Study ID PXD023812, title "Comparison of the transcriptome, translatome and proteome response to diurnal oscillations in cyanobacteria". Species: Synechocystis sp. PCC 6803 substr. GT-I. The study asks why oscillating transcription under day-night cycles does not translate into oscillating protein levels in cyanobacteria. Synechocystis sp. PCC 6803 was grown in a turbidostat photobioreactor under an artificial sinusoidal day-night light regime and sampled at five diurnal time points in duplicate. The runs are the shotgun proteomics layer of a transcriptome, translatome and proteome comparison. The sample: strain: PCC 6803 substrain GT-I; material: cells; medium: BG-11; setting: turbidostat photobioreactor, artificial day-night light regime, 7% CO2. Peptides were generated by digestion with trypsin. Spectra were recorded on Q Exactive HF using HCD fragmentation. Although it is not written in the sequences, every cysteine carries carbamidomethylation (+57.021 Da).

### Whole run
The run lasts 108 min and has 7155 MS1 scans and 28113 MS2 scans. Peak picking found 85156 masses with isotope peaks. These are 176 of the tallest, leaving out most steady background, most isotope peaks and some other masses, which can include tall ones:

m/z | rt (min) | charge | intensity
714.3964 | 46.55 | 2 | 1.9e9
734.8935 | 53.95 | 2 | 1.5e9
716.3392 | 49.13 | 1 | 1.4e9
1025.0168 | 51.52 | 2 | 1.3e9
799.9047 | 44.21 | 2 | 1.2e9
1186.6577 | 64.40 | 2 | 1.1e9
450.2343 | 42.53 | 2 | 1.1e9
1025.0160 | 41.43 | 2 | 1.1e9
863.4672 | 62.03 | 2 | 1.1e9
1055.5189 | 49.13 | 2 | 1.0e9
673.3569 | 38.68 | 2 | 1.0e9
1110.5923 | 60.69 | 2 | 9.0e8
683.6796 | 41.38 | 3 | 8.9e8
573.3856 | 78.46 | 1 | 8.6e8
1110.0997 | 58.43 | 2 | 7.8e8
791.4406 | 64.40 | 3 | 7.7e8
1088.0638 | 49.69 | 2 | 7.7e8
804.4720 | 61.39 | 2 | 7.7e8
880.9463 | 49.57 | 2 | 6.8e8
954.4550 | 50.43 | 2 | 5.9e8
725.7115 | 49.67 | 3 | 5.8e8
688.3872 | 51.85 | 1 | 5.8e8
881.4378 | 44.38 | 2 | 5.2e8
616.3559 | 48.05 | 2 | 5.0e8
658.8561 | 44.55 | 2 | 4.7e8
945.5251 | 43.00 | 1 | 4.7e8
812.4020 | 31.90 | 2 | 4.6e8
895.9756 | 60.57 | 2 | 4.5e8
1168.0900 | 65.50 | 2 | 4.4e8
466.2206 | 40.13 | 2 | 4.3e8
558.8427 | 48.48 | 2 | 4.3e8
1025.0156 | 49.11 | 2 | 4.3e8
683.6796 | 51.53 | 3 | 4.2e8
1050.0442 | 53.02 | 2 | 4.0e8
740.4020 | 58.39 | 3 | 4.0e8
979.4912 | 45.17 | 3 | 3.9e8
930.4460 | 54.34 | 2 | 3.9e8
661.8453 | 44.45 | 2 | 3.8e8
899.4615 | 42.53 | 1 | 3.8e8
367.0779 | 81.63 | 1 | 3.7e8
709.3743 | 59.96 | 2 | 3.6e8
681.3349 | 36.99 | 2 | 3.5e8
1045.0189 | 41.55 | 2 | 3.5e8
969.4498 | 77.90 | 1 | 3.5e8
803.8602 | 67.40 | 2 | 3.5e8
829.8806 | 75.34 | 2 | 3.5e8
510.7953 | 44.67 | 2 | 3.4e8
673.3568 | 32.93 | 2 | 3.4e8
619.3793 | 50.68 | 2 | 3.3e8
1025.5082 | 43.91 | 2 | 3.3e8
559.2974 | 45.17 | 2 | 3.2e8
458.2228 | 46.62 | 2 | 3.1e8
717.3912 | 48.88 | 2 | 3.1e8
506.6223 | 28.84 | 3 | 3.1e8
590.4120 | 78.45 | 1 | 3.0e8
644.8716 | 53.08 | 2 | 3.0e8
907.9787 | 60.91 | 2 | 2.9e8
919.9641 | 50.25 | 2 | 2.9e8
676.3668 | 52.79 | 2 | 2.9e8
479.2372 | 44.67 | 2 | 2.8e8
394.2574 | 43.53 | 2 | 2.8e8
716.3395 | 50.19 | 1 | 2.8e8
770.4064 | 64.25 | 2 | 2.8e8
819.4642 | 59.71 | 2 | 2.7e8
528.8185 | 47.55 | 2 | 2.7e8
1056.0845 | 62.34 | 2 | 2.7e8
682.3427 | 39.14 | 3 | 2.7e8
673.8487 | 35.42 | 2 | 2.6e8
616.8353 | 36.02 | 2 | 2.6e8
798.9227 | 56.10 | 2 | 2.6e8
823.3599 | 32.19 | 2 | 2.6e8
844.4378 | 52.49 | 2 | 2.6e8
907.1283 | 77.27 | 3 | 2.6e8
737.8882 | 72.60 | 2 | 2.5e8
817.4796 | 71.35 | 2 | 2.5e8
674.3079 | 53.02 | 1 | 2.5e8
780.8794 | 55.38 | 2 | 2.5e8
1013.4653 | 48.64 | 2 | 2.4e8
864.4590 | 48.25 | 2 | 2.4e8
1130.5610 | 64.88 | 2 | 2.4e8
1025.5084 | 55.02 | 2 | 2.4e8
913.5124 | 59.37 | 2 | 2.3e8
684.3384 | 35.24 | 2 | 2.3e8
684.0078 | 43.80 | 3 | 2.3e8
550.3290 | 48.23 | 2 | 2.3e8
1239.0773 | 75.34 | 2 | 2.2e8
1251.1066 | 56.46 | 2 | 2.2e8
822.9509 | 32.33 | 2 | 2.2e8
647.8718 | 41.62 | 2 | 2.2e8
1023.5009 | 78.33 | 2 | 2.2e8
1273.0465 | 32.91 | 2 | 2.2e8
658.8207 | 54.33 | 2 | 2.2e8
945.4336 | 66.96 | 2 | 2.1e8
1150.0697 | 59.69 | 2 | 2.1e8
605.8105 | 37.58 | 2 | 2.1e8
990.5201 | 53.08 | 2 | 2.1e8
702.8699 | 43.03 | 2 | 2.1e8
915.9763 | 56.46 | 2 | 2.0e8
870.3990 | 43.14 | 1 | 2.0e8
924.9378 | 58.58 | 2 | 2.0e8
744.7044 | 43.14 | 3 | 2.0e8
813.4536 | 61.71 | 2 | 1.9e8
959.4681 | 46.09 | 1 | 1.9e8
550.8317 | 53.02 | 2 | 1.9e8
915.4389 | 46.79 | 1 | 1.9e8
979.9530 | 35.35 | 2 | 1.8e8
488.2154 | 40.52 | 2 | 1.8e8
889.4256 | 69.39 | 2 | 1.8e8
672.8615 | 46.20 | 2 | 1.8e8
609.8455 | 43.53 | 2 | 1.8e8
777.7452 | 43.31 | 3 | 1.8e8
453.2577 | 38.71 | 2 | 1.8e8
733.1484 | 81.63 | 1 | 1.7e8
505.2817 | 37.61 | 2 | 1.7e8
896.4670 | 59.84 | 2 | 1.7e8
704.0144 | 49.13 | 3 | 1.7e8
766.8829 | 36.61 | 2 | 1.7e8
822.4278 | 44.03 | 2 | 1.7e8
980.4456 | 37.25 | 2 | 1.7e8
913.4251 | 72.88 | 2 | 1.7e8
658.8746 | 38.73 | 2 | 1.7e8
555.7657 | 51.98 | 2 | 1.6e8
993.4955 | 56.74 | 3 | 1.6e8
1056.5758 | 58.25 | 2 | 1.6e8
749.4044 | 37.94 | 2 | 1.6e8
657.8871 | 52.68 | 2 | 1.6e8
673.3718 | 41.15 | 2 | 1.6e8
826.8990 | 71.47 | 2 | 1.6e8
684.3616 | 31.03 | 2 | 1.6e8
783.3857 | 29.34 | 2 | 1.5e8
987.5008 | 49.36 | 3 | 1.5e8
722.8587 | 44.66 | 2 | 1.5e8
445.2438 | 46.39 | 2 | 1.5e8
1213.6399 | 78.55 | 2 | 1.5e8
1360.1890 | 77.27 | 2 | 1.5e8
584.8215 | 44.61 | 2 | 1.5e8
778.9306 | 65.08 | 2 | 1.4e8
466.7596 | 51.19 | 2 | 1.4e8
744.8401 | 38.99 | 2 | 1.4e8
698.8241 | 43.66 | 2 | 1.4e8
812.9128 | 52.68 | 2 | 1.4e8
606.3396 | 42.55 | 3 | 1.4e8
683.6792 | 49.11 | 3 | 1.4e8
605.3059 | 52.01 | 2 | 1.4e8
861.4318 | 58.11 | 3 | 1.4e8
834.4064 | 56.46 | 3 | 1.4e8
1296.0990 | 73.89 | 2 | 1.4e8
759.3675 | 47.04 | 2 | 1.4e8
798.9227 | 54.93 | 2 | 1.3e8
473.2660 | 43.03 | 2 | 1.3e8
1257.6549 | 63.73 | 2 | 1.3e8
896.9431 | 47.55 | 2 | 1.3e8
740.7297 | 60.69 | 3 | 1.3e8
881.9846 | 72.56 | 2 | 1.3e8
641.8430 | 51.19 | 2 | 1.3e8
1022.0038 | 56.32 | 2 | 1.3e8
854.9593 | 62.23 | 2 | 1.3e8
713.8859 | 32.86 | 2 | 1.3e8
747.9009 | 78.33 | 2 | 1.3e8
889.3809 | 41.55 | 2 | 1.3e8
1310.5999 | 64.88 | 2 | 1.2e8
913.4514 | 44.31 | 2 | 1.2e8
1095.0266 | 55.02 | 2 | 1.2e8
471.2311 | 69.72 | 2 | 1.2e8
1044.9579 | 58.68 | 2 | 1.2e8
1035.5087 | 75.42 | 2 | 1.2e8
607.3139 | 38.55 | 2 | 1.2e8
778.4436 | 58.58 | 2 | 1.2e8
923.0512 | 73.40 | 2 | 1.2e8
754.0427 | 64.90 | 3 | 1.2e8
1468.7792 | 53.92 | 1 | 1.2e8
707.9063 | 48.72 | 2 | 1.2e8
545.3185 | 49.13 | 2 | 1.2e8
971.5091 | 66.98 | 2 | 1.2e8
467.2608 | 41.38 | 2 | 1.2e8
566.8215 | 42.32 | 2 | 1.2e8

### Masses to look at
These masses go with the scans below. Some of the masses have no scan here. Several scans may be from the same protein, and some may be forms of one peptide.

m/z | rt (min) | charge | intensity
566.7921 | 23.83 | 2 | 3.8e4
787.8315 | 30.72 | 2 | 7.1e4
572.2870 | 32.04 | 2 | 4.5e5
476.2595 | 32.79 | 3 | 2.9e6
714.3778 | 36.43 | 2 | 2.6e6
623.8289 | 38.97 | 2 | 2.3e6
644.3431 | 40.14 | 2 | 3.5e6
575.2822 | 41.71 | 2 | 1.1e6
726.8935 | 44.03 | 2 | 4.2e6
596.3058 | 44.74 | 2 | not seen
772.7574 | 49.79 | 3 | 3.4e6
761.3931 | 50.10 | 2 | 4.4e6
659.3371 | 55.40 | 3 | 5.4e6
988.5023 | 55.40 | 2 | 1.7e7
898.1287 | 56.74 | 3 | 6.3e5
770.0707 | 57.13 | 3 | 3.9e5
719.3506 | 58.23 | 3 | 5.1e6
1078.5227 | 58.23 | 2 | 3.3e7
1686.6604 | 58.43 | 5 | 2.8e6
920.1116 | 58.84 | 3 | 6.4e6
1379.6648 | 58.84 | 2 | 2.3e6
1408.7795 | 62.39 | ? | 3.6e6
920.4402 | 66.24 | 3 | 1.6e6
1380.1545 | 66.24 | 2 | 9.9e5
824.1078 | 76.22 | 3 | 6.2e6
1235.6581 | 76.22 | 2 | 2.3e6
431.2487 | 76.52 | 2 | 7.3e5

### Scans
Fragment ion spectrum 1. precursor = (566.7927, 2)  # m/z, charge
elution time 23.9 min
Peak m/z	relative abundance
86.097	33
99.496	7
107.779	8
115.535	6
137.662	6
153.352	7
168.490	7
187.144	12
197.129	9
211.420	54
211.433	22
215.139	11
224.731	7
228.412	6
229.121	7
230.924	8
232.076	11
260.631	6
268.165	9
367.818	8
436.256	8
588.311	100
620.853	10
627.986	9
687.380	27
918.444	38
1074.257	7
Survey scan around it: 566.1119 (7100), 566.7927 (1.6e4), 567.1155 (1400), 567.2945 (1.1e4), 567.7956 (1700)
Sequences that fit:
- ITACVPSQTR (0.90)
From: Phycobilisome 7.8 kDa linker polypeptide, allophycocyanin-associated, core (apcC, Q01950)
What each peak is:
imm. L/I 86.097
a(2) 187.144
b(2)-H2O 197.129
b(2) 215.139
int. AC 232.076
b(3)-H2O 268.165
y(5) 588.311
y(6) 687.380
y(8) 918.444

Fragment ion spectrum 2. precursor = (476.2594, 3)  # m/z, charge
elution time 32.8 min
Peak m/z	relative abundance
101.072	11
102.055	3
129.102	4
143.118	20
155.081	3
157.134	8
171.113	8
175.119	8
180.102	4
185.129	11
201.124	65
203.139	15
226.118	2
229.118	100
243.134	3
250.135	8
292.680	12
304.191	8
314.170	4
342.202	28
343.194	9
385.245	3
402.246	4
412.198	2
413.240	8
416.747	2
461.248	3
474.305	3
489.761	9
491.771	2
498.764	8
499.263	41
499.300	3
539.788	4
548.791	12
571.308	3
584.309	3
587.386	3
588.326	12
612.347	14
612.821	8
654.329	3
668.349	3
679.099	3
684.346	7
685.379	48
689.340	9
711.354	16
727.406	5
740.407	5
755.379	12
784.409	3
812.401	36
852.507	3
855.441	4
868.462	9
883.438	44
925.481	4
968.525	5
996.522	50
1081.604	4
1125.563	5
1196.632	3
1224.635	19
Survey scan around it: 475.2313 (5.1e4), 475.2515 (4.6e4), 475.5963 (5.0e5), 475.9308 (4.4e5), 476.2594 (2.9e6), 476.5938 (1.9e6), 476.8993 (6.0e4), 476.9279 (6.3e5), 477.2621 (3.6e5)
Sequences that fit:
- VELATGRPGTNAGLA (0.99)
From: Phycobilisome 7.8 kDa linker polypeptide, allophycocyanin-associated, core (apcC, Q01950)
What each peak is:
imm. E 102.055
int. GL-CO 143.118
int. PG 155.081
int. GL 171.113
y(2)-H2O 185.129
a(2) 201.124
y(2) 203.139
b(2) 229.118
int. EL 243.134
int. ELA 314.170
b(3) 342.202
a(4) 385.245
b(4) 413.240
b(10) 2+ 491.771
y(11)-H2O 2+ 498.764
y(11)-NH3 2+ 499.263
b(11)-H2O 2+ 539.788
b(11) 2+ 548.791
b(6) 571.308
b(12) 2+ 584.309
b(13) 2+ 612.821
b(7) 727.406
y(11)-H2O 996.522
a(13) 1196.632
b(13) 1224.635

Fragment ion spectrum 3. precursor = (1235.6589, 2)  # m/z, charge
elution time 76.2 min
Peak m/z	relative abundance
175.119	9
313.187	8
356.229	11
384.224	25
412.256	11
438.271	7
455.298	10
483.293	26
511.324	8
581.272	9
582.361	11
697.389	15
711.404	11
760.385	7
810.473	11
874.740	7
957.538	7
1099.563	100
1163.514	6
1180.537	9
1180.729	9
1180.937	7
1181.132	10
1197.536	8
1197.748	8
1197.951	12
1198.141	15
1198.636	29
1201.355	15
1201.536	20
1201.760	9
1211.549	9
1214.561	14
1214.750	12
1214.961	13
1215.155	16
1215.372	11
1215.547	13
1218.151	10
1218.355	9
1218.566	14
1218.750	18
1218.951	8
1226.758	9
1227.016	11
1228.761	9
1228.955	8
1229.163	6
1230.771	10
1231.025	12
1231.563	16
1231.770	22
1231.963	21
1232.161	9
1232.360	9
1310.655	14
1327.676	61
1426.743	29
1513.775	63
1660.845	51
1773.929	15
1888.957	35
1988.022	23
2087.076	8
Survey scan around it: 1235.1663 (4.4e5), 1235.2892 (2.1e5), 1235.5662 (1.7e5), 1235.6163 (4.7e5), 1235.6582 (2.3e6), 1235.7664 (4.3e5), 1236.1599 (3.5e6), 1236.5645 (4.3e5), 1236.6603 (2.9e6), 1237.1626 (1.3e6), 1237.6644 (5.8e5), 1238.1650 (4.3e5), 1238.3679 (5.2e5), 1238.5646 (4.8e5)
Sequences that fit:
- AAAGLVVDLFSVEVPEIEEEVVR (0.99)
From: Transcription termination/antitermination protein NusA (nusA, P72688)
What each peak is:
y(1) 175.119
int. AAGL 313.187
y(3)-NH3 356.229
b(5) 384.224
a(6) 455.298
b(6) 483.293
b(7) 582.361
b(8) 697.389
y(6) 760.385
b(9) 810.473
b(10) 957.538
y(9) 1099.563
y(10) 1198.636
y(11)-NH3 1310.655
y(11) 1327.676
y(12) 1426.743
y(13) 1513.775
y(14) 1660.845
y(15) 1773.929
y(16) 1888.957
y(17) 1988.022
y(18) 2087.076

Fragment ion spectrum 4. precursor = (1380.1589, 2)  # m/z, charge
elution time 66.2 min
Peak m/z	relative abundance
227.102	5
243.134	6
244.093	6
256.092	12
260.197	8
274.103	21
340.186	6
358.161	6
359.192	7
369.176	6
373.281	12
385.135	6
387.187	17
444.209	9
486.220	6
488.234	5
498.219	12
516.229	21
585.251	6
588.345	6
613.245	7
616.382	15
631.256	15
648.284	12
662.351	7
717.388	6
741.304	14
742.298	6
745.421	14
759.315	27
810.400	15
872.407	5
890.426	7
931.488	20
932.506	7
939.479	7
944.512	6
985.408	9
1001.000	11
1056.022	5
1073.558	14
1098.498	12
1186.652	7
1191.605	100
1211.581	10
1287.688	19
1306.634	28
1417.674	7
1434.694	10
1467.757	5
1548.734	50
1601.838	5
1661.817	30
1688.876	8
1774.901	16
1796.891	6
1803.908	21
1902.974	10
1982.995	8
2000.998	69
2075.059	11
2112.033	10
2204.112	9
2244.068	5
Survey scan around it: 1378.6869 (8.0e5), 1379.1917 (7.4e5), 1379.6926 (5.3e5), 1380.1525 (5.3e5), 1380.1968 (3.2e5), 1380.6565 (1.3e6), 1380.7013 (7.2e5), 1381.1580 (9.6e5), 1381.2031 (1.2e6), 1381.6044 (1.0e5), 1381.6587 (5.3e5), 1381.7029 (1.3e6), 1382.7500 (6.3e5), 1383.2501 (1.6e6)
Sequences that fit:
- N(+0.98)SALEDQPELLNQDPYGEEGWLIK (0.98)
From: Glycine cleavage system H protein (gcvH, P73560)
What each peak is:
int. PE 227.102
int. LE 243.134
int. DQ 244.093
b(3)-H2O 256.092
y(2) 260.197
b(3) 274.103
int. PEL 340.186
int. LED 358.161
a(4) 359.192
b(4)-H2O 369.176
y(3) 373.281
b(4) 387.187
int. LEDQ 486.220
a(5) 488.234
b(5)-H2O 498.219
b(5) 516.229
b(6)-H2O 613.245
y(5) 616.382
b(6) 631.256
b(7)-H2O 741.304
y(6) 745.421
b(7) 759.315
y(8) 931.488
b(9) 985.408
y(17) 2+ 1001.000
y(18)-H2O 2+ 1056.022
b(10) 1098.498
y(10) 1191.605
b(11) 1211.581
y(11) 1306.634
y(12)-NH3 1417.674
y(12) 1434.694
y(13) 1548.734
y(14) 1661.817
y(15) 1774.901
y(17)-H2O 1982.995
y(17) 2000.998
y(18)-NH3 2112.033
y(19) 2244.068

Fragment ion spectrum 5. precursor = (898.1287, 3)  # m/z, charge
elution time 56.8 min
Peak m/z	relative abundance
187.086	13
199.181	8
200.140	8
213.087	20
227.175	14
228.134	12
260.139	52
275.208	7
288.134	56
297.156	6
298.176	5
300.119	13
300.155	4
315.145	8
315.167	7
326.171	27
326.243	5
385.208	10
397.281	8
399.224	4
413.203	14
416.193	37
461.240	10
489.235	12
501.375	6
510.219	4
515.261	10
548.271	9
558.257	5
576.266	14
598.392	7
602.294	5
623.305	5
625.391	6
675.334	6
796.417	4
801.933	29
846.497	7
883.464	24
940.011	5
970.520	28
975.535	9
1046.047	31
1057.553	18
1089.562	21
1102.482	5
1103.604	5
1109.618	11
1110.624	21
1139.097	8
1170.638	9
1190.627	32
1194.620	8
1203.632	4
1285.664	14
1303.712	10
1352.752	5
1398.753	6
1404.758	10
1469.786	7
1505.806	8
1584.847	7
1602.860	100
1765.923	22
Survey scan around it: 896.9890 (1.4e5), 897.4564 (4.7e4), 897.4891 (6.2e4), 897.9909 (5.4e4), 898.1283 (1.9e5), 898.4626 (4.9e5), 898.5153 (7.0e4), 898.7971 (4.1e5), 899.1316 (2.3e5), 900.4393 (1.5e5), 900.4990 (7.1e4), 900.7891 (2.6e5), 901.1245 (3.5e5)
Sequences that fit:
- TWQVSPDIYPTTISQETEDLLKK (0.99)
From: Protein translocase subunit SecA (secA, Q55709)
What each peak is:
int. LL-CO 199.181
int. QV-CO 200.140
int. PD 213.087
int. LL 227.175
int. QV 228.134
a(2) 260.139
y(2) 275.208
b(2) 288.134
int. QVS-H2O 297.156
int. SPD 300.119
int. PTT 300.155
int. WQ 315.145
int. QVS 315.167
int. PDI 326.171
int. SPDI 413.203
b(3) 416.193
int. PDIY 489.235
y(4) 501.375
b(4) 515.261
y(5)-H2O 598.392
b(5) 602.294
y(14) 2+ 801.933
y(7) 846.497
y(15) 2+ 883.464
y(16) 2+ 940.011
y(8) 975.535
y(18) 2+ 1046.047
y(19) 2+ 1089.562
y(9) 1103.604
y(20) 2+ 1139.097
y(10) 1190.627
y(21)-NH3 2+ 1194.620
y(11) 1303.712
y(12) 1404.758
y(13) 1505.806
y(14)-H2O 1584.847
y(14) 1602.860
y(15) 1765.923

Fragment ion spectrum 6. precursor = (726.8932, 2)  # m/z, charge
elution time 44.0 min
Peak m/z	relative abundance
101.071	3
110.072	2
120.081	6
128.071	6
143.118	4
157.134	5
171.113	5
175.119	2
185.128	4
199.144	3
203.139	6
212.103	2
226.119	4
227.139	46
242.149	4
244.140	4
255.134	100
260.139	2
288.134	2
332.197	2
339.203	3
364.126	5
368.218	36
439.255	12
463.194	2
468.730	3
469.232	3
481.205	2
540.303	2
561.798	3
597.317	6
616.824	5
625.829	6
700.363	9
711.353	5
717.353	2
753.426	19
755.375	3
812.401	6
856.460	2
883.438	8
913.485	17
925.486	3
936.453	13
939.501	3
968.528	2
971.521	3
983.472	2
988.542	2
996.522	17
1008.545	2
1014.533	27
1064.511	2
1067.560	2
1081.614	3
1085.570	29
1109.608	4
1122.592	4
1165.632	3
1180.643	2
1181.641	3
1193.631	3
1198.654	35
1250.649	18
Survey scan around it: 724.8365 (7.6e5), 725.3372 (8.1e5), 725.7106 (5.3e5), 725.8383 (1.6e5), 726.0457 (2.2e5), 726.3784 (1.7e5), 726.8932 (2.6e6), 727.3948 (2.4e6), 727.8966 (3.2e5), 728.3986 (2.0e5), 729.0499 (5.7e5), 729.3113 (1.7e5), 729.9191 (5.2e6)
Against scan 2, the neutral mass is about 26.02 Da heavier. The peaks in common include that scan's y(2). Shifted by that mass, divided by the ion's charge: that scan's b(2) to 255.134, b(3) to 368.218, b(4) to 439.255, b(7) to 753.426, b(11) 2+ to 561.798.
Sequences that fit:
- (+26.02)-VELATGRPGTNAGLA (0.85)
- something else (0.15)
From: Phycobilisome 7.8 kDa linker polypeptide, allophycocyanin-associated, core (apcC, Q01950)
What each peak is:
int. GL-CO 143.118
int. GL 171.113
y(2)-H2O 185.128
y(2) 203.139
a(2) 227.139
y(3)-H2O 242.149
b(2) 255.134
b(3) 368.218
b(4) 439.255
b(5) 540.303
b(11) 2+ 561.798
b(13)-H2O 2+ 616.824
b(13) 2+ 625.829
y(8) 700.363
b(7) 753.426
y(9) 856.460
y(10) 913.485
y(11)-H2O 996.522
b(10) 1008.545
y(11) 1014.533
y(12)-H2O 1067.560
y(12) 1085.570
b(11) 1122.592
a(12) 1165.632
y(13)-H2O 1180.643
y(13)-H2O iso1 1181.641
b(12) 1193.631
y(13) 1198.654
b(13) 1250.649

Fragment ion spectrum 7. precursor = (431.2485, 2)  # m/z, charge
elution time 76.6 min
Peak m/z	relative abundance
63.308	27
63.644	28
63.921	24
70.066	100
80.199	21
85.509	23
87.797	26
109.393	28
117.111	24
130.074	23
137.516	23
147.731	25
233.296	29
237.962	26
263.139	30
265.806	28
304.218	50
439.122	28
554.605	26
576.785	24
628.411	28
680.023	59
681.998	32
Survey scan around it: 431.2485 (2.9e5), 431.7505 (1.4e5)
Sequences that fit:
- LAMLGLPF (0.60)
- something else (0.40)
From: Pyridoxine 5'-phosphate synthase (pdxJ, P72776), if the peptide is right
What each peak is:
imm. P 70.066
y(2) 263.139

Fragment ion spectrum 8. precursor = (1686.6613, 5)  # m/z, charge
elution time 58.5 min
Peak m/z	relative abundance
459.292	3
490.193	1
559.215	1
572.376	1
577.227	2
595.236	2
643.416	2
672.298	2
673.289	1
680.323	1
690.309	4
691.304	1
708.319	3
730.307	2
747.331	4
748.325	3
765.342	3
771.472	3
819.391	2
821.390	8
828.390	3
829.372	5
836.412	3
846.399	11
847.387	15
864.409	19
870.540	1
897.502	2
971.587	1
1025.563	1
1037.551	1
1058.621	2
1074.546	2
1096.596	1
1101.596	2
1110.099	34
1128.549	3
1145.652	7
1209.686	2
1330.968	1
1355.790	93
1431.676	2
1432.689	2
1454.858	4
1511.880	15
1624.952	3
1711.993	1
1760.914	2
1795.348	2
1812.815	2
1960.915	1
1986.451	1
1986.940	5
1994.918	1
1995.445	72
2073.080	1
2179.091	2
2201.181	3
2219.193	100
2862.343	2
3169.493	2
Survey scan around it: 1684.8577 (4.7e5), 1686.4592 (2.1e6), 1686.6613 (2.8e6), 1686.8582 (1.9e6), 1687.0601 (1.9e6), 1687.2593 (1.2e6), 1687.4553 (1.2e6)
Sequences that fit: unknown

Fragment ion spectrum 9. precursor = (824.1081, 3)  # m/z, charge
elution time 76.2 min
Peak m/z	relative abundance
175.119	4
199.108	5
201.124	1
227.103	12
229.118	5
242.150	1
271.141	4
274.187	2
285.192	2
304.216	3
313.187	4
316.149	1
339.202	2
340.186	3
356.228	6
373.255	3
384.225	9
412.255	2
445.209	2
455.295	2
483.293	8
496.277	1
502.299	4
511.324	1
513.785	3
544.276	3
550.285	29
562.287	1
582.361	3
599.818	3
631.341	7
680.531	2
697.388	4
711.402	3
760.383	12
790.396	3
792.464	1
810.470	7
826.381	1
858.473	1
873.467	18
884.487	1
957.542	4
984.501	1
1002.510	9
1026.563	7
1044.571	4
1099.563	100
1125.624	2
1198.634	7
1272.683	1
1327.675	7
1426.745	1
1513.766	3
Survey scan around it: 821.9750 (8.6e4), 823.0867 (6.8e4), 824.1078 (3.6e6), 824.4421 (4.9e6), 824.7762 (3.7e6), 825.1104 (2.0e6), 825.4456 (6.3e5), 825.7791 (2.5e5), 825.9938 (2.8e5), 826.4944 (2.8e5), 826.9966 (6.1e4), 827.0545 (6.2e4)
Same neutral mass as scan 3, in a different charge state and at about the same time. The peaks in common include scan 3's b(10), y(1), y(6), y(9), y(10), y(11), y(12) and y(13).
Sequences that fit:
- AAAGLVVDLFSVEVPEIEEEVVR (0.99)
From: Transcription termination/antitermination protein NusA (nusA, P72688)
What each peak is:
y(1) 175.119
int. PE-CO 199.108
int. DL-CO 201.124
int. PE 227.103
int. DL 229.118
int. AGL 242.150
b(4) 271.141
y(2) 274.187
int. AAGL 313.187
int. SVE 316.149
int. PEI 340.186
y(3)-NH3 356.228
y(3) 373.255
b(5) 384.225
a(6) 455.295
b(6) 483.293
y(4) 502.299
y(9) 2+ 550.285
b(7) 582.361
y(10) 2+ 599.818
y(5) 631.341
b(8) 697.388
y(6) 760.383
b(9)-H2O 792.464
b(9) 810.470
y(7) 873.467
b(10) 957.542
y(8)-H2O 984.501
y(8) 1002.510
b(11)-H2O 1026.563
b(11) 1044.571
y(9) 1099.563
b(12)-H2O 1125.624
y(10) 1198.634
b(13) 1272.683
y(11) 1327.675
y(12) 1426.745
y(13) 1513.766

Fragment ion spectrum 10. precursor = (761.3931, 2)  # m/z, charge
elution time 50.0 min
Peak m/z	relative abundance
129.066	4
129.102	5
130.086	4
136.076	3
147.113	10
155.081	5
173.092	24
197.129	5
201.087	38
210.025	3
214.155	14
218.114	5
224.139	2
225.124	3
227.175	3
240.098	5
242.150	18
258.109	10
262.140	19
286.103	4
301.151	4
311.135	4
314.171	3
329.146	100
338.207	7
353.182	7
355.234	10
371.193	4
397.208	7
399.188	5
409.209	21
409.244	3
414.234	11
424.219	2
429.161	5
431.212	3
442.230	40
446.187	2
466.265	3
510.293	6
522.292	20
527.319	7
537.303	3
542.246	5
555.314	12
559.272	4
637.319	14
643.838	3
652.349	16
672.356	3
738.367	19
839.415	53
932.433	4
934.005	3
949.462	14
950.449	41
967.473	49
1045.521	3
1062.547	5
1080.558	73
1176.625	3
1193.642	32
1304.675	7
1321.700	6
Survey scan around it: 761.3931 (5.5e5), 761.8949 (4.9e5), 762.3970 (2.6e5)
Sequences that fit:
- AEQLLQTTDLFDK (0.99)
From: Protein translocase subunit SecA (secA, Q55709)
What each peak is:
y(1)-H2O 129.102
y(1)-NH3 130.086
y(1) 147.113
a(2) 173.092
b(2) 201.087
int. QL-CO 214.155
int. LL 227.175
int. EQ-H2O 240.098
int. QL 242.150
int. EQ 258.109
y(2) 262.140
a(3) 301.151
b(3)-H2O 311.135
b(3) 329.146
int. EQL-H2O 353.182
int. QLL 355.234
int. EQL 371.193
y(3) 409.209
a(4) 414.234
b(4)-H2O 424.219
int. TTDL 431.212
b(4) 442.230
int. QTTD 446.187
y(4) 522.292
a(5) 527.319
b(5)-H2O 537.303
b(5) 555.314
y(5) 637.319
y(11)-H2O 2+ 652.349
y(6) 738.367
y(7) 839.415
y(8)-H2O 949.462
y(8)-NH3 950.449
y(8) 967.473
y(9)-H2O 1062.547
y(9) 1080.558
y(10)-NH3 1176.625
y(10) 1193.642
y(11)-NH3 1304.675
y(11) 1321.700

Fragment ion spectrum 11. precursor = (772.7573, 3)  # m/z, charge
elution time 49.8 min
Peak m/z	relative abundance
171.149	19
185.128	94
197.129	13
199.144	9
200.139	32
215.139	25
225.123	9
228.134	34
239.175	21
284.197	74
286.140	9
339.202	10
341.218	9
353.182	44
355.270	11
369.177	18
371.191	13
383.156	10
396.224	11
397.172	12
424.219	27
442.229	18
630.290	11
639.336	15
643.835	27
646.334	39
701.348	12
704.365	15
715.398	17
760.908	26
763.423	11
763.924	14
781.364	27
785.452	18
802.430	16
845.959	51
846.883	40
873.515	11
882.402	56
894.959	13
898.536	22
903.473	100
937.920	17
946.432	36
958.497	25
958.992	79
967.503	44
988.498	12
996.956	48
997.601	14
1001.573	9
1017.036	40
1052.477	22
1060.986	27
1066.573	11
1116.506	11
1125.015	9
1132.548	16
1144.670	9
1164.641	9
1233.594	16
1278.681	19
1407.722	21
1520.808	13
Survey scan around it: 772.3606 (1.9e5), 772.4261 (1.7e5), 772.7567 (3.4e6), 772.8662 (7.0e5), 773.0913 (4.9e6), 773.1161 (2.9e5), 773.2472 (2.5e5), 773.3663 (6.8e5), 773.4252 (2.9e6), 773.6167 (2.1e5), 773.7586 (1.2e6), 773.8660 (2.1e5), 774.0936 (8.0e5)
Sequences that fit:
- IAVVQN(+0.98)GIIENYQTLRDQLK (0.99)
From: Glutamine--fructose-6-phosphate aminotransferase [isomerizing] (glmS, P72720)
What each peak is:
int. VV-CO 171.149
b(2) 185.128
int. TL-H2O 197.129
int. VV 199.144
int. VQ-CO 200.139
int. TL 215.139
int. VQ 228.134
b(3) 284.197
int. N(+0.98)GI 286.140
int. VVQN(+0.98) 442.229
y(11) 2+ 704.365
y(12) 2+ 760.908
y(14) 2+ 845.959
y(7) 873.515
y(15)-NH3 2+ 894.959
y(15) 2+ 903.473
y(16)-H2O 2+ 958.497
y(16)-NH3 2+ 958.992
y(16) 2+ 967.503
y(8) 1001.573
y(17) 2+ 1017.036
y(18) 2+ 1066.573
y(9) 1164.641
y(10) 1278.681
y(11) 1407.722
y(12) 1520.808

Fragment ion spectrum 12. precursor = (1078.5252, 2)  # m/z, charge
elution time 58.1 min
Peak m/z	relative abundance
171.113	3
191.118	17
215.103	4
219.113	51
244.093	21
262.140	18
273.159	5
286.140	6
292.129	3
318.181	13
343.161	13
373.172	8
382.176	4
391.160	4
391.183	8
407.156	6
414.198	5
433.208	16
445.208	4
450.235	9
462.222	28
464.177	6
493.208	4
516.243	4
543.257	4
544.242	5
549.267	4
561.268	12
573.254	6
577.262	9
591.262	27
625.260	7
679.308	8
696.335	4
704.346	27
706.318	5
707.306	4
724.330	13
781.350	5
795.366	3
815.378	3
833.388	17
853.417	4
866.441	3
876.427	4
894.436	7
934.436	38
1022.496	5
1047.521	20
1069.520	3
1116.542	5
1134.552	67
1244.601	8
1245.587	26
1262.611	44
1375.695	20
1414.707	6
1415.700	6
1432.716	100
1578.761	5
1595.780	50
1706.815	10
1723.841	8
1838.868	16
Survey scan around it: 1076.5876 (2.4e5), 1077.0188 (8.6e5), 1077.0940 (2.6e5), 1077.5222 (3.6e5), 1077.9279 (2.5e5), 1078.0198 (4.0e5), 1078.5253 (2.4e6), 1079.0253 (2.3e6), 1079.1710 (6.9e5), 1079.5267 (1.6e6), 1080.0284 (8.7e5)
Sequences that fit:
- FAVDQYGLQSLTELEAEDK (0.99)
From: Protein translocase subunit SecA (secA, Q55709)
What each peak is:
int. AV 171.113
a(2) 191.118
int. VD 215.103
b(2) 219.113
int. DQ 244.093
y(2) 262.140
int. AVD 286.140
int. QY 292.129
b(3) 318.181
int. VDQ 343.161
y(3)-H2O 373.172
y(3) 391.183
int. DQY 407.156
int. AVDQ 414.198
b(4) 433.208
y(4) 462.222
int. DQYG 464.177
b(5)-H2O 543.257
b(5)-NH3 544.242
b(5) 561.268
y(5)-H2O 573.254
y(5) 591.262
a(6) 696.335
y(6) 704.346
b(6)-H2O 706.318
b(6)-NH3 707.306
b(6) 724.330
b(7) 781.350
y(7)-H2O 815.378
y(7) 833.388
y(15)-H2O 2+ 853.417
a(8) 866.441
b(8)-H2O 876.427
b(8) 894.436
y(8) 934.436
b(9) 1022.496
y(9) 1047.521
precursor-H2O 2+ 1069.520
y(10)-H2O 1116.542
y(10) 1134.552
y(11)-H2O 1244.601
y(11)-NH3 1245.587
y(11) 1262.611
y(12) 1375.695
y(13)-H2O 1414.707
y(13)-NH3 1415.700
y(13) 1432.716
y(14)-NH3 1578.761
y(14) 1595.780
y(15)-NH3 1706.815
y(15) 1723.841
y(16) 1838.868

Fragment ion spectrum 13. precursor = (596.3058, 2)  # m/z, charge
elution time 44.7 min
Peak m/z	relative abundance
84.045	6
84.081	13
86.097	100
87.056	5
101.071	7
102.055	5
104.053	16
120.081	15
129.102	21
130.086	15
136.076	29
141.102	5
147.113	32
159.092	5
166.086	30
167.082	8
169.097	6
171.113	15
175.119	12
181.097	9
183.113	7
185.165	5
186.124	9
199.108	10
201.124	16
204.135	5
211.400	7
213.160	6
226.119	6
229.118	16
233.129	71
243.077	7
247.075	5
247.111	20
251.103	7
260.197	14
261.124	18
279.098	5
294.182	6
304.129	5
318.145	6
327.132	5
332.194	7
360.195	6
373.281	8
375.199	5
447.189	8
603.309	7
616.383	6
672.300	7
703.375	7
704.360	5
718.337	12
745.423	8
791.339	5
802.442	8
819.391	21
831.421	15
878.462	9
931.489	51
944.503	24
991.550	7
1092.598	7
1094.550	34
Relative to scan 4, the neutral mass is about 1567.71 Da lighter. Shared peaks include scan 4's y(2), y(3), y(5), y(6) and y(8).
Sequences that fit:
- PYGEEGWLIK (0.99)
From: Glycine cleavage system H protein (gcvH, P73560)
What each peak is:
imm. E-H2O 84.045
imm. K-NH3 84.081
imm. L/I 86.097
imm. E 102.055
y(1)-H2O 129.102
y(1)-NH3 130.086
imm. Y 136.076
y(1) 147.113
imm. W 159.092
a(2) 233.129
y(2) 260.197
b(2) 261.124
b(3) 318.145
y(3) 373.281
b(4) 447.189
y(5) 616.383
y(6) 745.423
y(8) 931.489
y(9) 1094.550

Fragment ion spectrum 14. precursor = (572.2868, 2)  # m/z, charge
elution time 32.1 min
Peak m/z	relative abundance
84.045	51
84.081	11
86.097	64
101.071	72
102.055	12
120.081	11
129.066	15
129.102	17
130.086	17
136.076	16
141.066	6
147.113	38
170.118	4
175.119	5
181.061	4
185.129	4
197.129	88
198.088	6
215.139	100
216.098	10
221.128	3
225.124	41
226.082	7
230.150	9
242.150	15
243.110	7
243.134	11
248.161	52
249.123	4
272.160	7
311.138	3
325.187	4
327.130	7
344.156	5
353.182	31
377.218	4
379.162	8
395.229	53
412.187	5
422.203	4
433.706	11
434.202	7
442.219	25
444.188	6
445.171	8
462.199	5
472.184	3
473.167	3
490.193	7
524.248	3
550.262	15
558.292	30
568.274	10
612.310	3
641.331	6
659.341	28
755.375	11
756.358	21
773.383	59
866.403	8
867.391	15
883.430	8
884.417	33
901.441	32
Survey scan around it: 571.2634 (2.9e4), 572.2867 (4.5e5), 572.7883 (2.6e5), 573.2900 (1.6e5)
Sequences that fit:
- ELQNTYFTK (0.99)
From: Phycobilisome 7.8 kDa linker polypeptide, allophycocyanin-associated, core (apcC, Q01950)
What each peak is:
imm. E-H2O 84.045
imm. K-NH3 84.081
imm. L/I 86.097
imm. Q 101.071
a(1) 102.055
imm. F 120.081
y(1)-H2O 129.102
y(1)-NH3 130.086
imm. Y 136.076
y(1) 147.113
int. NT-H2O 198.088
a(2) 215.139
int. NT 216.098
int. FT-CO 221.128
b(2)-H2O 225.124
y(2)-H2O 230.150
int. LQ 242.150
int. QN 243.110
b(2) 243.134
y(2) 248.161
int. FT 249.123
int. YF 311.138
int. QNT 344.156
b(3)-H2O 353.182
y(3)-H2O 377.218
int. NTY 379.162
y(3) 395.229
int. TYF 412.187
y(7)-H2O 2+ 442.219
y(4) 558.292
b(5)-H2O 568.274
y(5)-H2O 641.331
y(5) 659.341
y(6)-H2O 755.375
y(6)-NH3 756.358
y(6) 773.383
y(7)-H2O 883.430
y(7)-NH3 884.417
y(7) 901.441

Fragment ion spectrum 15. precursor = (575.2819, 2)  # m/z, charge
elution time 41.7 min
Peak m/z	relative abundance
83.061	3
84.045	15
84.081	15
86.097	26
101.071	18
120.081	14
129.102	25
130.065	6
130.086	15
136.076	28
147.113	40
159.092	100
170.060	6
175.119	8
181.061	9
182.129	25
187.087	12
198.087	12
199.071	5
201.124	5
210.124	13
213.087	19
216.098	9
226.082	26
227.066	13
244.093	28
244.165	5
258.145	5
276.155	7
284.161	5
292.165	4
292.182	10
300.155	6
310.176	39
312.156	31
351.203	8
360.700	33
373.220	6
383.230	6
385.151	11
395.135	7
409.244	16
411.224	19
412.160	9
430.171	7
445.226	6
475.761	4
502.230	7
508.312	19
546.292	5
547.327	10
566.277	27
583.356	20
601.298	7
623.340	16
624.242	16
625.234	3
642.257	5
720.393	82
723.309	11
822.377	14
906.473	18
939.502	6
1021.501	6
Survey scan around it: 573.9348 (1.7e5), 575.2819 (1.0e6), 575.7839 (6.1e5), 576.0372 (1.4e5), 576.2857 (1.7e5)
Sequences that fit:
- QDWPDVVYK (0.99)
From: Protein translocase subunit SecA (secA, Q55709)
What each peak is:
imm. Q-NH3 84.045
imm. K-NH3 84.081
a(1) 101.071
y(1)-H2O 129.102
y(1)-NH3 130.086
imm. Y 136.076
y(1) 147.113
imm. W 159.092
int. PD 213.087
a(2) 216.098
b(2)-H2O 226.082
b(2)-NH3 227.066
b(2) 244.093
y(2)-H2O 292.165
y(2) 310.176
int. PDV 312.156
y(6) 2+ 360.700
y(3) 409.244
int. PDVV 411.224
b(3)-H2O 412.160
b(3) 430.171
y(7)-NH3 2+ 445.226
y(4) 508.312
precursor-H2O 2+ 566.277
y(5) 623.340
b(5)-H2O 624.242
b(5) 642.257
y(6) 720.393
b(6)-H2O 723.309
b(7)-H2O 822.377
y(7) 906.473
y(8) 1021.501

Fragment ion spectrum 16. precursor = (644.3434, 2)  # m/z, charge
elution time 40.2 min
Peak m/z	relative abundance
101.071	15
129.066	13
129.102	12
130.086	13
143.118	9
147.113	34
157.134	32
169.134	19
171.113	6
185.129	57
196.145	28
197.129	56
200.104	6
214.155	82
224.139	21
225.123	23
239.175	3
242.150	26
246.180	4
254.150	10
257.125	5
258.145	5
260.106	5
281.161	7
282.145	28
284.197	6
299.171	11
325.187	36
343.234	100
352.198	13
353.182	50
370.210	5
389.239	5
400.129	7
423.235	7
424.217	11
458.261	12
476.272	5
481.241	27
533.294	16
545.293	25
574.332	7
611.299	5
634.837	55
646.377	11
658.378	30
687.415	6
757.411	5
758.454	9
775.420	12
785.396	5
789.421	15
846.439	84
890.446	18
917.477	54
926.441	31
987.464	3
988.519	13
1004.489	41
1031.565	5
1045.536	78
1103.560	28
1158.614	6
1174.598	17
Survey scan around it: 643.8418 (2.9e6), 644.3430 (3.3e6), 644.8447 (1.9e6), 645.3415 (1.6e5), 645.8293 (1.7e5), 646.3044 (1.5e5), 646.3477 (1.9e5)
Sequences that fit:
- IAVNDELGSLEK (0.99)
From: Ribosomal RNA small subunit methyltransferase H (rsmH, P73460)
What each peak is:
y(1)-H2O 129.102
y(1)-NH3 130.086
y(1) 147.113
a(2) 157.134
b(2) 185.129
y(2)-H2O 258.145
b(3) 284.197
y(3) 389.239
y(4)-H2O 458.261
y(4) 476.272
y(5) 533.294
y(6) 646.377
y(7)-H2O 757.411
y(7) 775.420
y(8) 890.446
y(9)-NH3 987.464
y(9) 1004.489
y(10) 1103.560
y(11) 1174.598
Likely co-fragmented peptide: QLGAAGMLSDPVK [z=2] - b(2) 242.150, y(2) 246.180, b(3) 299.171, y(3) 343.234, b(4) 370.210, y(5) 545.293, y(6) 658.378, y(7) 789.421, y(8) 846.439, y(9) 917.477, y(10) 988.519, y(11) 1045.536, y(12) 1158.614

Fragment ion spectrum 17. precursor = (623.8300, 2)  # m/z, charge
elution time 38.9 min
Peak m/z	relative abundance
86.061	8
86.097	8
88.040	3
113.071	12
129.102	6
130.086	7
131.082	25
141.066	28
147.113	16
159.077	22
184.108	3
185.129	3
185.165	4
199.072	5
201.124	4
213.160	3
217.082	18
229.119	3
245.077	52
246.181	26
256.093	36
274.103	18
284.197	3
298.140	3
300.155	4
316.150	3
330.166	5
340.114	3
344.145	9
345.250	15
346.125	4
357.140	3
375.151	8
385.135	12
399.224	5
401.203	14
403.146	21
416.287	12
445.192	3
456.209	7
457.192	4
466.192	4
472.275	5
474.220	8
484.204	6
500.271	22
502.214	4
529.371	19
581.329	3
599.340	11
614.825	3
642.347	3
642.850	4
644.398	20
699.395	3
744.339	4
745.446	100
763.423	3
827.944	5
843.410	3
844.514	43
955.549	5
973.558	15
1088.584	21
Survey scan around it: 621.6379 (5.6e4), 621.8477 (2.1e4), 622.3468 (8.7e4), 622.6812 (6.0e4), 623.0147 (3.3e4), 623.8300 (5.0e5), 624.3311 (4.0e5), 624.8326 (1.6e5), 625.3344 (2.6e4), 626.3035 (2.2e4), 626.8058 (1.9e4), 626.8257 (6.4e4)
Sequences that fit:
- GTDEVTDLAVVK (0.99)
From: Putative serine protease HhoA (hhoA, P72780)
What each peak is:
imm. L/I 86.097
imm. D 88.040
y(1)-H2O 129.102
y(1)-NH3 130.086
a(2) 131.082
b(2)-H2O 141.066
y(1) 147.113
b(2) 159.077
int. LA 185.129
int. TD-H2O 199.072
int. VT 201.124
int. TD 217.082
int. EV 229.119
int. DE 245.077
y(2) 246.181
b(3)-H2O 256.093
b(3) 274.103
int. LAV 284.197
int. VTD-H2O 298.140
int. DLA 300.155
int. VTD 316.150
int. EVT 330.166
int. DEV 344.145
y(3) 345.250
int. TDE 346.125
a(4) 375.151
b(4)-H2O 385.135
int. DLAV 399.224
int. TDLA 401.203
b(4) 403.146
y(4) 416.287
int. TDEV 445.192
a(5) 474.220
b(5)-H2O 484.204
b(5) 502.214
y(5) 529.371
precursor-H2O 2+ 614.825
y(6) 644.398
y(7) 745.446
y(8) 844.514
y(9)-H2O 955.549
y(9) 973.558
y(10) 1088.584

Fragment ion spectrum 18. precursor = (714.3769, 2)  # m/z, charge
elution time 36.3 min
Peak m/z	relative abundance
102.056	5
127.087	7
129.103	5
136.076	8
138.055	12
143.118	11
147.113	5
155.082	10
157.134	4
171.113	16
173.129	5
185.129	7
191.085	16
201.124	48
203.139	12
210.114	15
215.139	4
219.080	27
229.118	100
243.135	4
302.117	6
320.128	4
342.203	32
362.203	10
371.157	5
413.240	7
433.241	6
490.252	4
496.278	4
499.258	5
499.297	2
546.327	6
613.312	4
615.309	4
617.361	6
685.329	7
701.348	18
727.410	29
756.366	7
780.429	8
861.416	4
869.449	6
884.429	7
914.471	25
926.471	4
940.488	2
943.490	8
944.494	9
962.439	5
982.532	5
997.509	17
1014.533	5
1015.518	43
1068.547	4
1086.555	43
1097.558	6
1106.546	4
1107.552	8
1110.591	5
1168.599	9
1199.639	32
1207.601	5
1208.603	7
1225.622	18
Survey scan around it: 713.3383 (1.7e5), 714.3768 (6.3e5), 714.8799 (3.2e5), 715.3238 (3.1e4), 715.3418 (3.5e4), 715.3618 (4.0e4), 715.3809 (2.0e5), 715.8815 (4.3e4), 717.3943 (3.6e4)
Against scan 2, this peptide measures about 0.98 Da heavier. Recurring here: scan 2's b(2), b(3), b(4), b(7) and y(2). Moved by the same mass, divided by the ion's charge: scan 2's b(13) to 1225.622, b(13) 2+ to 613.312.
Sequences that fit:
- VELATGRPGTN(+0.98)AGLA (0.99)
From: Phycobilisome 7.8 kDa linker polypeptide, allophycocyanin-associated, core (apcC, Q01950)
What each peak is:
imm. E 102.056
int. PG-CO 127.087
int. GL-CO 143.118
int. PG 155.082
int. GL 171.113
y(2)-H2O 185.129
a(2) 201.124
y(2) 203.139
int. EL-CO 215.139
b(2) 229.118
int. EL 243.135
b(3) 342.203
int. PGTN(+0.98) 371.157
b(4) 413.240
b(5)-H2O 496.278
y(11)-H2O 2+ 499.258
b(13) 2+ 613.312
y(8) 701.348
b(7) 727.410
y(10) 914.471
b(10) 982.532
y(11)-H2O 997.509
y(11) 1015.518
y(12)-H2O 1068.547
y(12) 1086.555
b(11) 1097.558
b(12) 1168.599
y(13) 1199.639
b(13)-H2O 1207.601
b(13)-NH3 1208.603
b(13) 1225.622

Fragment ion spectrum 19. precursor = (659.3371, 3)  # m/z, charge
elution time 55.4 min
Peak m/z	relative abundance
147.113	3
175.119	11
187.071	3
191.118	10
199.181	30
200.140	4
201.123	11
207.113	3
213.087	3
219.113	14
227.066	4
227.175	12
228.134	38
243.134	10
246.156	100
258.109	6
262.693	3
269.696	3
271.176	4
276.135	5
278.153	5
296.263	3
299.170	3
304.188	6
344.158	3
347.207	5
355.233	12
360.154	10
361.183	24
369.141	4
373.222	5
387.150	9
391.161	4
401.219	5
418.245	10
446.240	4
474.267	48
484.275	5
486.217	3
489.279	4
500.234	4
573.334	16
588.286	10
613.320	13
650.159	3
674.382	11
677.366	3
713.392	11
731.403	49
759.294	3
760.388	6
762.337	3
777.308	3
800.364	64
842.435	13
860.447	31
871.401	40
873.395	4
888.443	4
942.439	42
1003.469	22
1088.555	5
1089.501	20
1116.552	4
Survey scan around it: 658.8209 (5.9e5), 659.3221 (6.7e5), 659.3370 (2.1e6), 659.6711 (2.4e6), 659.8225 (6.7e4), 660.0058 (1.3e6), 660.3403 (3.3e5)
Sequences that fit:
- IIQEEFQDLEGTVLN(+0.98)AR (0.99)
From: Transcription termination/antitermination protein NusA (nusA, P72688)
What each peak is:
y(1) 175.119
int. EG 187.071
a(2) 199.181
int. TV 201.123
b(2) 227.175
int. LE 243.134
y(2) 246.156
int. QE 258.109
int. FQ 276.135
y(3)-NH3 344.158
b(3) 355.233
y(3) 361.183
int. QEE-H2O 369.141
int. QEE 387.150
int. FQD 391.161
y(4) 474.267
b(4) 484.275
int. QDLE 486.217
int. IQEE 500.234
y(5) 573.334
b(5) 613.320
y(6) 674.382
y(7)-H2O 713.392
y(7) 731.403
b(6) 760.388
y(8)-H2O 842.435
y(8) 860.447
b(7) 888.443
b(8) 1003.469
y(10) 1088.555
b(9) 1116.552

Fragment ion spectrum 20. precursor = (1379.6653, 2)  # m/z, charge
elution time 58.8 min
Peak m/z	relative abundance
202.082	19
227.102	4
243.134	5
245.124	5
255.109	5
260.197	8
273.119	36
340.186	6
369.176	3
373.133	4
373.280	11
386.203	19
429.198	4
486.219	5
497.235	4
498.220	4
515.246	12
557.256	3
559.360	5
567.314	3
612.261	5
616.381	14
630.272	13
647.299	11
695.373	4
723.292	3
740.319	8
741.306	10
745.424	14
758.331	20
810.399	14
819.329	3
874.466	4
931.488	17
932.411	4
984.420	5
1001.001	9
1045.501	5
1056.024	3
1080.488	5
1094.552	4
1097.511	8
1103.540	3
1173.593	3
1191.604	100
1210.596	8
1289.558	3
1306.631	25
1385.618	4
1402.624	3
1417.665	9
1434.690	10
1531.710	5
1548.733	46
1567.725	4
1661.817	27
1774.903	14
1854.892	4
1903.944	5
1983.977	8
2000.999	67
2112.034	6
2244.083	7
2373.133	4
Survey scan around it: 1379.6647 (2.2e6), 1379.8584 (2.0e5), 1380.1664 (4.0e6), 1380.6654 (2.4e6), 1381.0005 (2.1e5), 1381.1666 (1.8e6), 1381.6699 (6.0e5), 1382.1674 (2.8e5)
Against scan 4, the neutral mass is about 0.99 Da lighter. The peaks in common include that scan's y(11), y(12), y(13), y(14), y(15), y(17), y(17) 2+ and y(19). Shifted by that mass: that scan's b(3) to 273.119, b(4) to 386.203, b(5) to 515.246, b(6) to 630.272, b(7) to 758.331.
Sequences that fit:
- NSALEDQPELLNQDPYGEEGWLIK (0.99)
From: Glycine cleavage system H protein (gcvH, P73560)
What each peak is:
b(2) 202.082
int. PE 227.102
int. LE 243.134
a(3) 245.124
b(3)-H2O 255.109
y(2) 260.197
b(3) 273.119
int. PEL 340.186
b(4)-NH3 369.176
int. EDQ 373.133
y(3) 373.280
b(4) 386.203
int. ALED 429.198
int. LEDQ 486.219
b(5)-H2O 497.235
b(5)-NH3 498.220
b(5) 515.246
y(4) 559.360
int. PELLN 567.314
b(6)-H2O 612.261
y(5) 616.381
b(6) 630.272
int. PELLNQ 695.373
b(7)-H2O 740.319
b(7)-NH3 741.306
y(6) 745.424
b(7) 758.331
y(7) 874.466
y(8) 931.488
b(9) 984.420
y(17) 2+ 1001.001
y(18)-H2O 2+ 1056.024
b(10)-NH3 1080.488
y(9) 1094.552
b(10) 1097.511
y(10)-H2O 1173.593
y(10) 1191.604
b(11) 1210.596
y(11) 1306.631
y(12)-NH3 1417.665
y(12) 1434.690
y(13)-NH3 1531.710
y(13) 1548.733
b(14) 1567.725
y(14) 1661.817
y(15) 1774.903
y(16) 1903.944
y(17)-NH3 1983.977
y(17) 2000.999
y(18)-NH3 2112.034
y(19) 2244.083
y(20) 2373.133

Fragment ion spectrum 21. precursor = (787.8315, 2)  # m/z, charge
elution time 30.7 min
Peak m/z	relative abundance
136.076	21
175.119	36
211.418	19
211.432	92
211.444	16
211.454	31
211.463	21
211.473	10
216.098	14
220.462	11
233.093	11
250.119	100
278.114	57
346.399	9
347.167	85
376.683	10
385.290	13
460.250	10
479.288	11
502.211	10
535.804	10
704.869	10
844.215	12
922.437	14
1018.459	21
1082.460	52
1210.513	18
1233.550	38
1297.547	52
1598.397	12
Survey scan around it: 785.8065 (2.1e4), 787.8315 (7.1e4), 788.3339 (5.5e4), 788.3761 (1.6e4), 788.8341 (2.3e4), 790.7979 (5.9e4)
Sequences that fit:
- NYSQCDSM(+15.99)LIGDR (0.99)
From: Iron-sulfur cluster assembly SufBD family protein slr0074 (slr0074, Q55790)
What each peak is:
imm. Y 136.076
y(1) 175.119
int. SQ 216.098
a(2) 250.119
b(2) 278.114
y(3) 347.167
y(4) 460.250
y(8) 922.437
y(9)-CH4SO 1018.459
y(9) 1082.460
y(10) 1210.513
y(11)-CH4SO 1233.550
y(11) 1297.547

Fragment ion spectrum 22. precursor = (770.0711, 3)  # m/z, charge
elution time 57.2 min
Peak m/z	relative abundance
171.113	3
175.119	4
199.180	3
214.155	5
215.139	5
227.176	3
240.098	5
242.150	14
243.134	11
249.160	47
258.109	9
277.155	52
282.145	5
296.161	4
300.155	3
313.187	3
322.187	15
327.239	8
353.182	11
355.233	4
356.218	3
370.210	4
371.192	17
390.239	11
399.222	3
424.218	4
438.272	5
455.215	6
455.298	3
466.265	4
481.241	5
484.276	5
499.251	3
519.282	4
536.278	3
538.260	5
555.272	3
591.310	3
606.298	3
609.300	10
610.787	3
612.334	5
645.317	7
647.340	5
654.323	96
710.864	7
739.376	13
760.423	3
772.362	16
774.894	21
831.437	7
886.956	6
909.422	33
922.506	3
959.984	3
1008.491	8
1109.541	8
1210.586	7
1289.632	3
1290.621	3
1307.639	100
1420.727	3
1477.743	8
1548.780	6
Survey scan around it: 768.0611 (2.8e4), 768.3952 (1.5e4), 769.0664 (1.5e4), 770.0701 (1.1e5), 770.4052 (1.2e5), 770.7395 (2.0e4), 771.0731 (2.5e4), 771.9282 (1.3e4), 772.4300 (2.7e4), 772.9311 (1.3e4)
Sequences that fit:
- YLLEQLAGIPTTVHYASEFR (0.99)
From: Glutamine--fructose-6-phosphate aminotransferase [isomerizing] (glmS, P72720)
What each peak is:
int. GI 171.113
y(1) 175.119
int. LL-CO 199.180
int. QL-CO 214.155
int. LE-CO 215.139
int. LL 227.176
int. EQ-H2O 240.098
int. QL 242.150
int. LE 243.134
a(2) 249.160
int. EQ 258.109
b(2) 277.155
int. PTT-H2O 282.145
int. PTT 300.155
int. QLA 313.187
y(2) 322.187
int. LEQ-H2O 353.182
int. LAGI 355.233
int. LLE 356.218
int. QLAG 370.210
int. LEQ 371.192
b(3) 390.239
int. PTTV 399.222
y(7) 2+ 455.215
int. LLEQ 484.276
b(4) 519.282
y(4) 538.260
y(9) 2+ 555.272
y(5) 609.300
y(11)-H2O 2+ 645.317
b(5) 647.340
y(11) 2+ 654.323
y(12) 2+ 710.864
y(13) 2+ 739.376
b(6) 760.423
y(6) 772.362
y(14) 2+ 774.894
y(15) 2+ 831.437
y(16)-NH3 2+ 886.956
y(7) 909.422
y(17) 2+ 959.984
y(8) 1008.491
y(9) 1109.541
y(10) 1210.586
y(11)-H2O 1289.632
y(11)-NH3 1290.621
y(11) 1307.639
y(12) 1420.727
y(13) 1477.743
y(14) 1548.780

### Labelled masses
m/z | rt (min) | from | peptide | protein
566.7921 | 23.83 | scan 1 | ITACVPSQTR | apcC
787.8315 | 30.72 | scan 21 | NYSQCDSM(+15.99)LIGDR | slr0074
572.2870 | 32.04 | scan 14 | ELQNTYFTK | apcC
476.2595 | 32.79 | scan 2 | VELATGRPGTNAGLA | apcC
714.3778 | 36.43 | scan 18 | VELATGRPGTN(+0.98)AGLA | apcC
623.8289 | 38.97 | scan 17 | GTDEVTDLAVVK | hhoA
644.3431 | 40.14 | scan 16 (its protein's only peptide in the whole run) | IAVNDELGSLEK | rsmH (rests on one peptide)
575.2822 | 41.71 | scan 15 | QDWPDVVYK | secA
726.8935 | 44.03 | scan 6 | (+26.02)-VELATGRPGTNAGLA | apcC
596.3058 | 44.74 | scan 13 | PYGEEGWLIK | gcvH
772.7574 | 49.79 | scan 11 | IAVVQN(+0.98)GIIENYQTLRDQLK | glmS
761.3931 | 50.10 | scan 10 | AEQLLQTTDLFDK | secA
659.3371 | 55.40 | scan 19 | IIQEEFQDLEGTVLN(+0.98)AR | nusA
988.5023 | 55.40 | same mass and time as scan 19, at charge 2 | IIQEEFQDLEGTVLN(+0.98)AR | nusA
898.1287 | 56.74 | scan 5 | TWQVSPDIYPTTISQETEDLLKK | secA
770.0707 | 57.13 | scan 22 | YLLEQLAGIPTTVHYASEFR | glmS
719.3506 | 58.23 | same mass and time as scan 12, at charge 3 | FAVDQYGLQSLTELEAEDK | secA
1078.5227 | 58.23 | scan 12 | FAVDQYGLQSLTELEAEDK | secA
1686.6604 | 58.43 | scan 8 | not assigned | -
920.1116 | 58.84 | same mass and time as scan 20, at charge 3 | NSALEDQPELLNQDPYGEEGWLIK | gcvH
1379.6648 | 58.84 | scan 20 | NSALEDQPELLNQDPYGEEGWLIK | gcvH
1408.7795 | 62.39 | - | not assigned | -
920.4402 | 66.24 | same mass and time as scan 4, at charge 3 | N(+0.98)SALEDQPELLNQDPYGEEGWLIK | gcvH
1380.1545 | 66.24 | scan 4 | N(+0.98)SALEDQPELLNQDPYGEEGWLIK | gcvH
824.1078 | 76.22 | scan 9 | AAAGLVVDLFSVEVPEIEEEVVR | nusA
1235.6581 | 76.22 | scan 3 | AAAGLVVDLFSVEVPEIEEEVVR | nusA
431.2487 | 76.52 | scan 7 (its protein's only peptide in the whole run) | LAMLGLPF (uncertain) | pdxJ, if the peptide is right (rests on one peptide)

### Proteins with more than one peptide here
- Scans 1, 2, 6, 14 and 18: 3 peptides of Phycobilisome 7.8 kDa linker polypeptide, allophycocyanin-associated, core (apcC, Q01950). These scans cover residues 6-15, 21-29 and 53-67 of its 67 residues.
- Scans 3, 9 and 19: 2 peptides of Transcription termination/antitermination protein NusA (nusA, P72688). These scans cover residues 142-158 and 223-245 of its 458 residues.
- Scans 4, 13 and 20: 2 peptides of Glycine cleavage system H protein (gcvH, P73560). These scans cover residues 82-105 of its 132 residues.
- Scans 5, 10, 12 and 15: 4 peptides of Protein translocase subunit SecA (secA, Q55709). These scans cover residues 274-286, 405-413, 557-579 and 583-601 of its 932 residues.
- Scans 11 and 22: 2 peptides of Glutamine--fructose-6-phosphate aminotransferase [isomerizing] (glmS, P72720). These scans cover residues 95-114 and 326-345 of its 631 residues.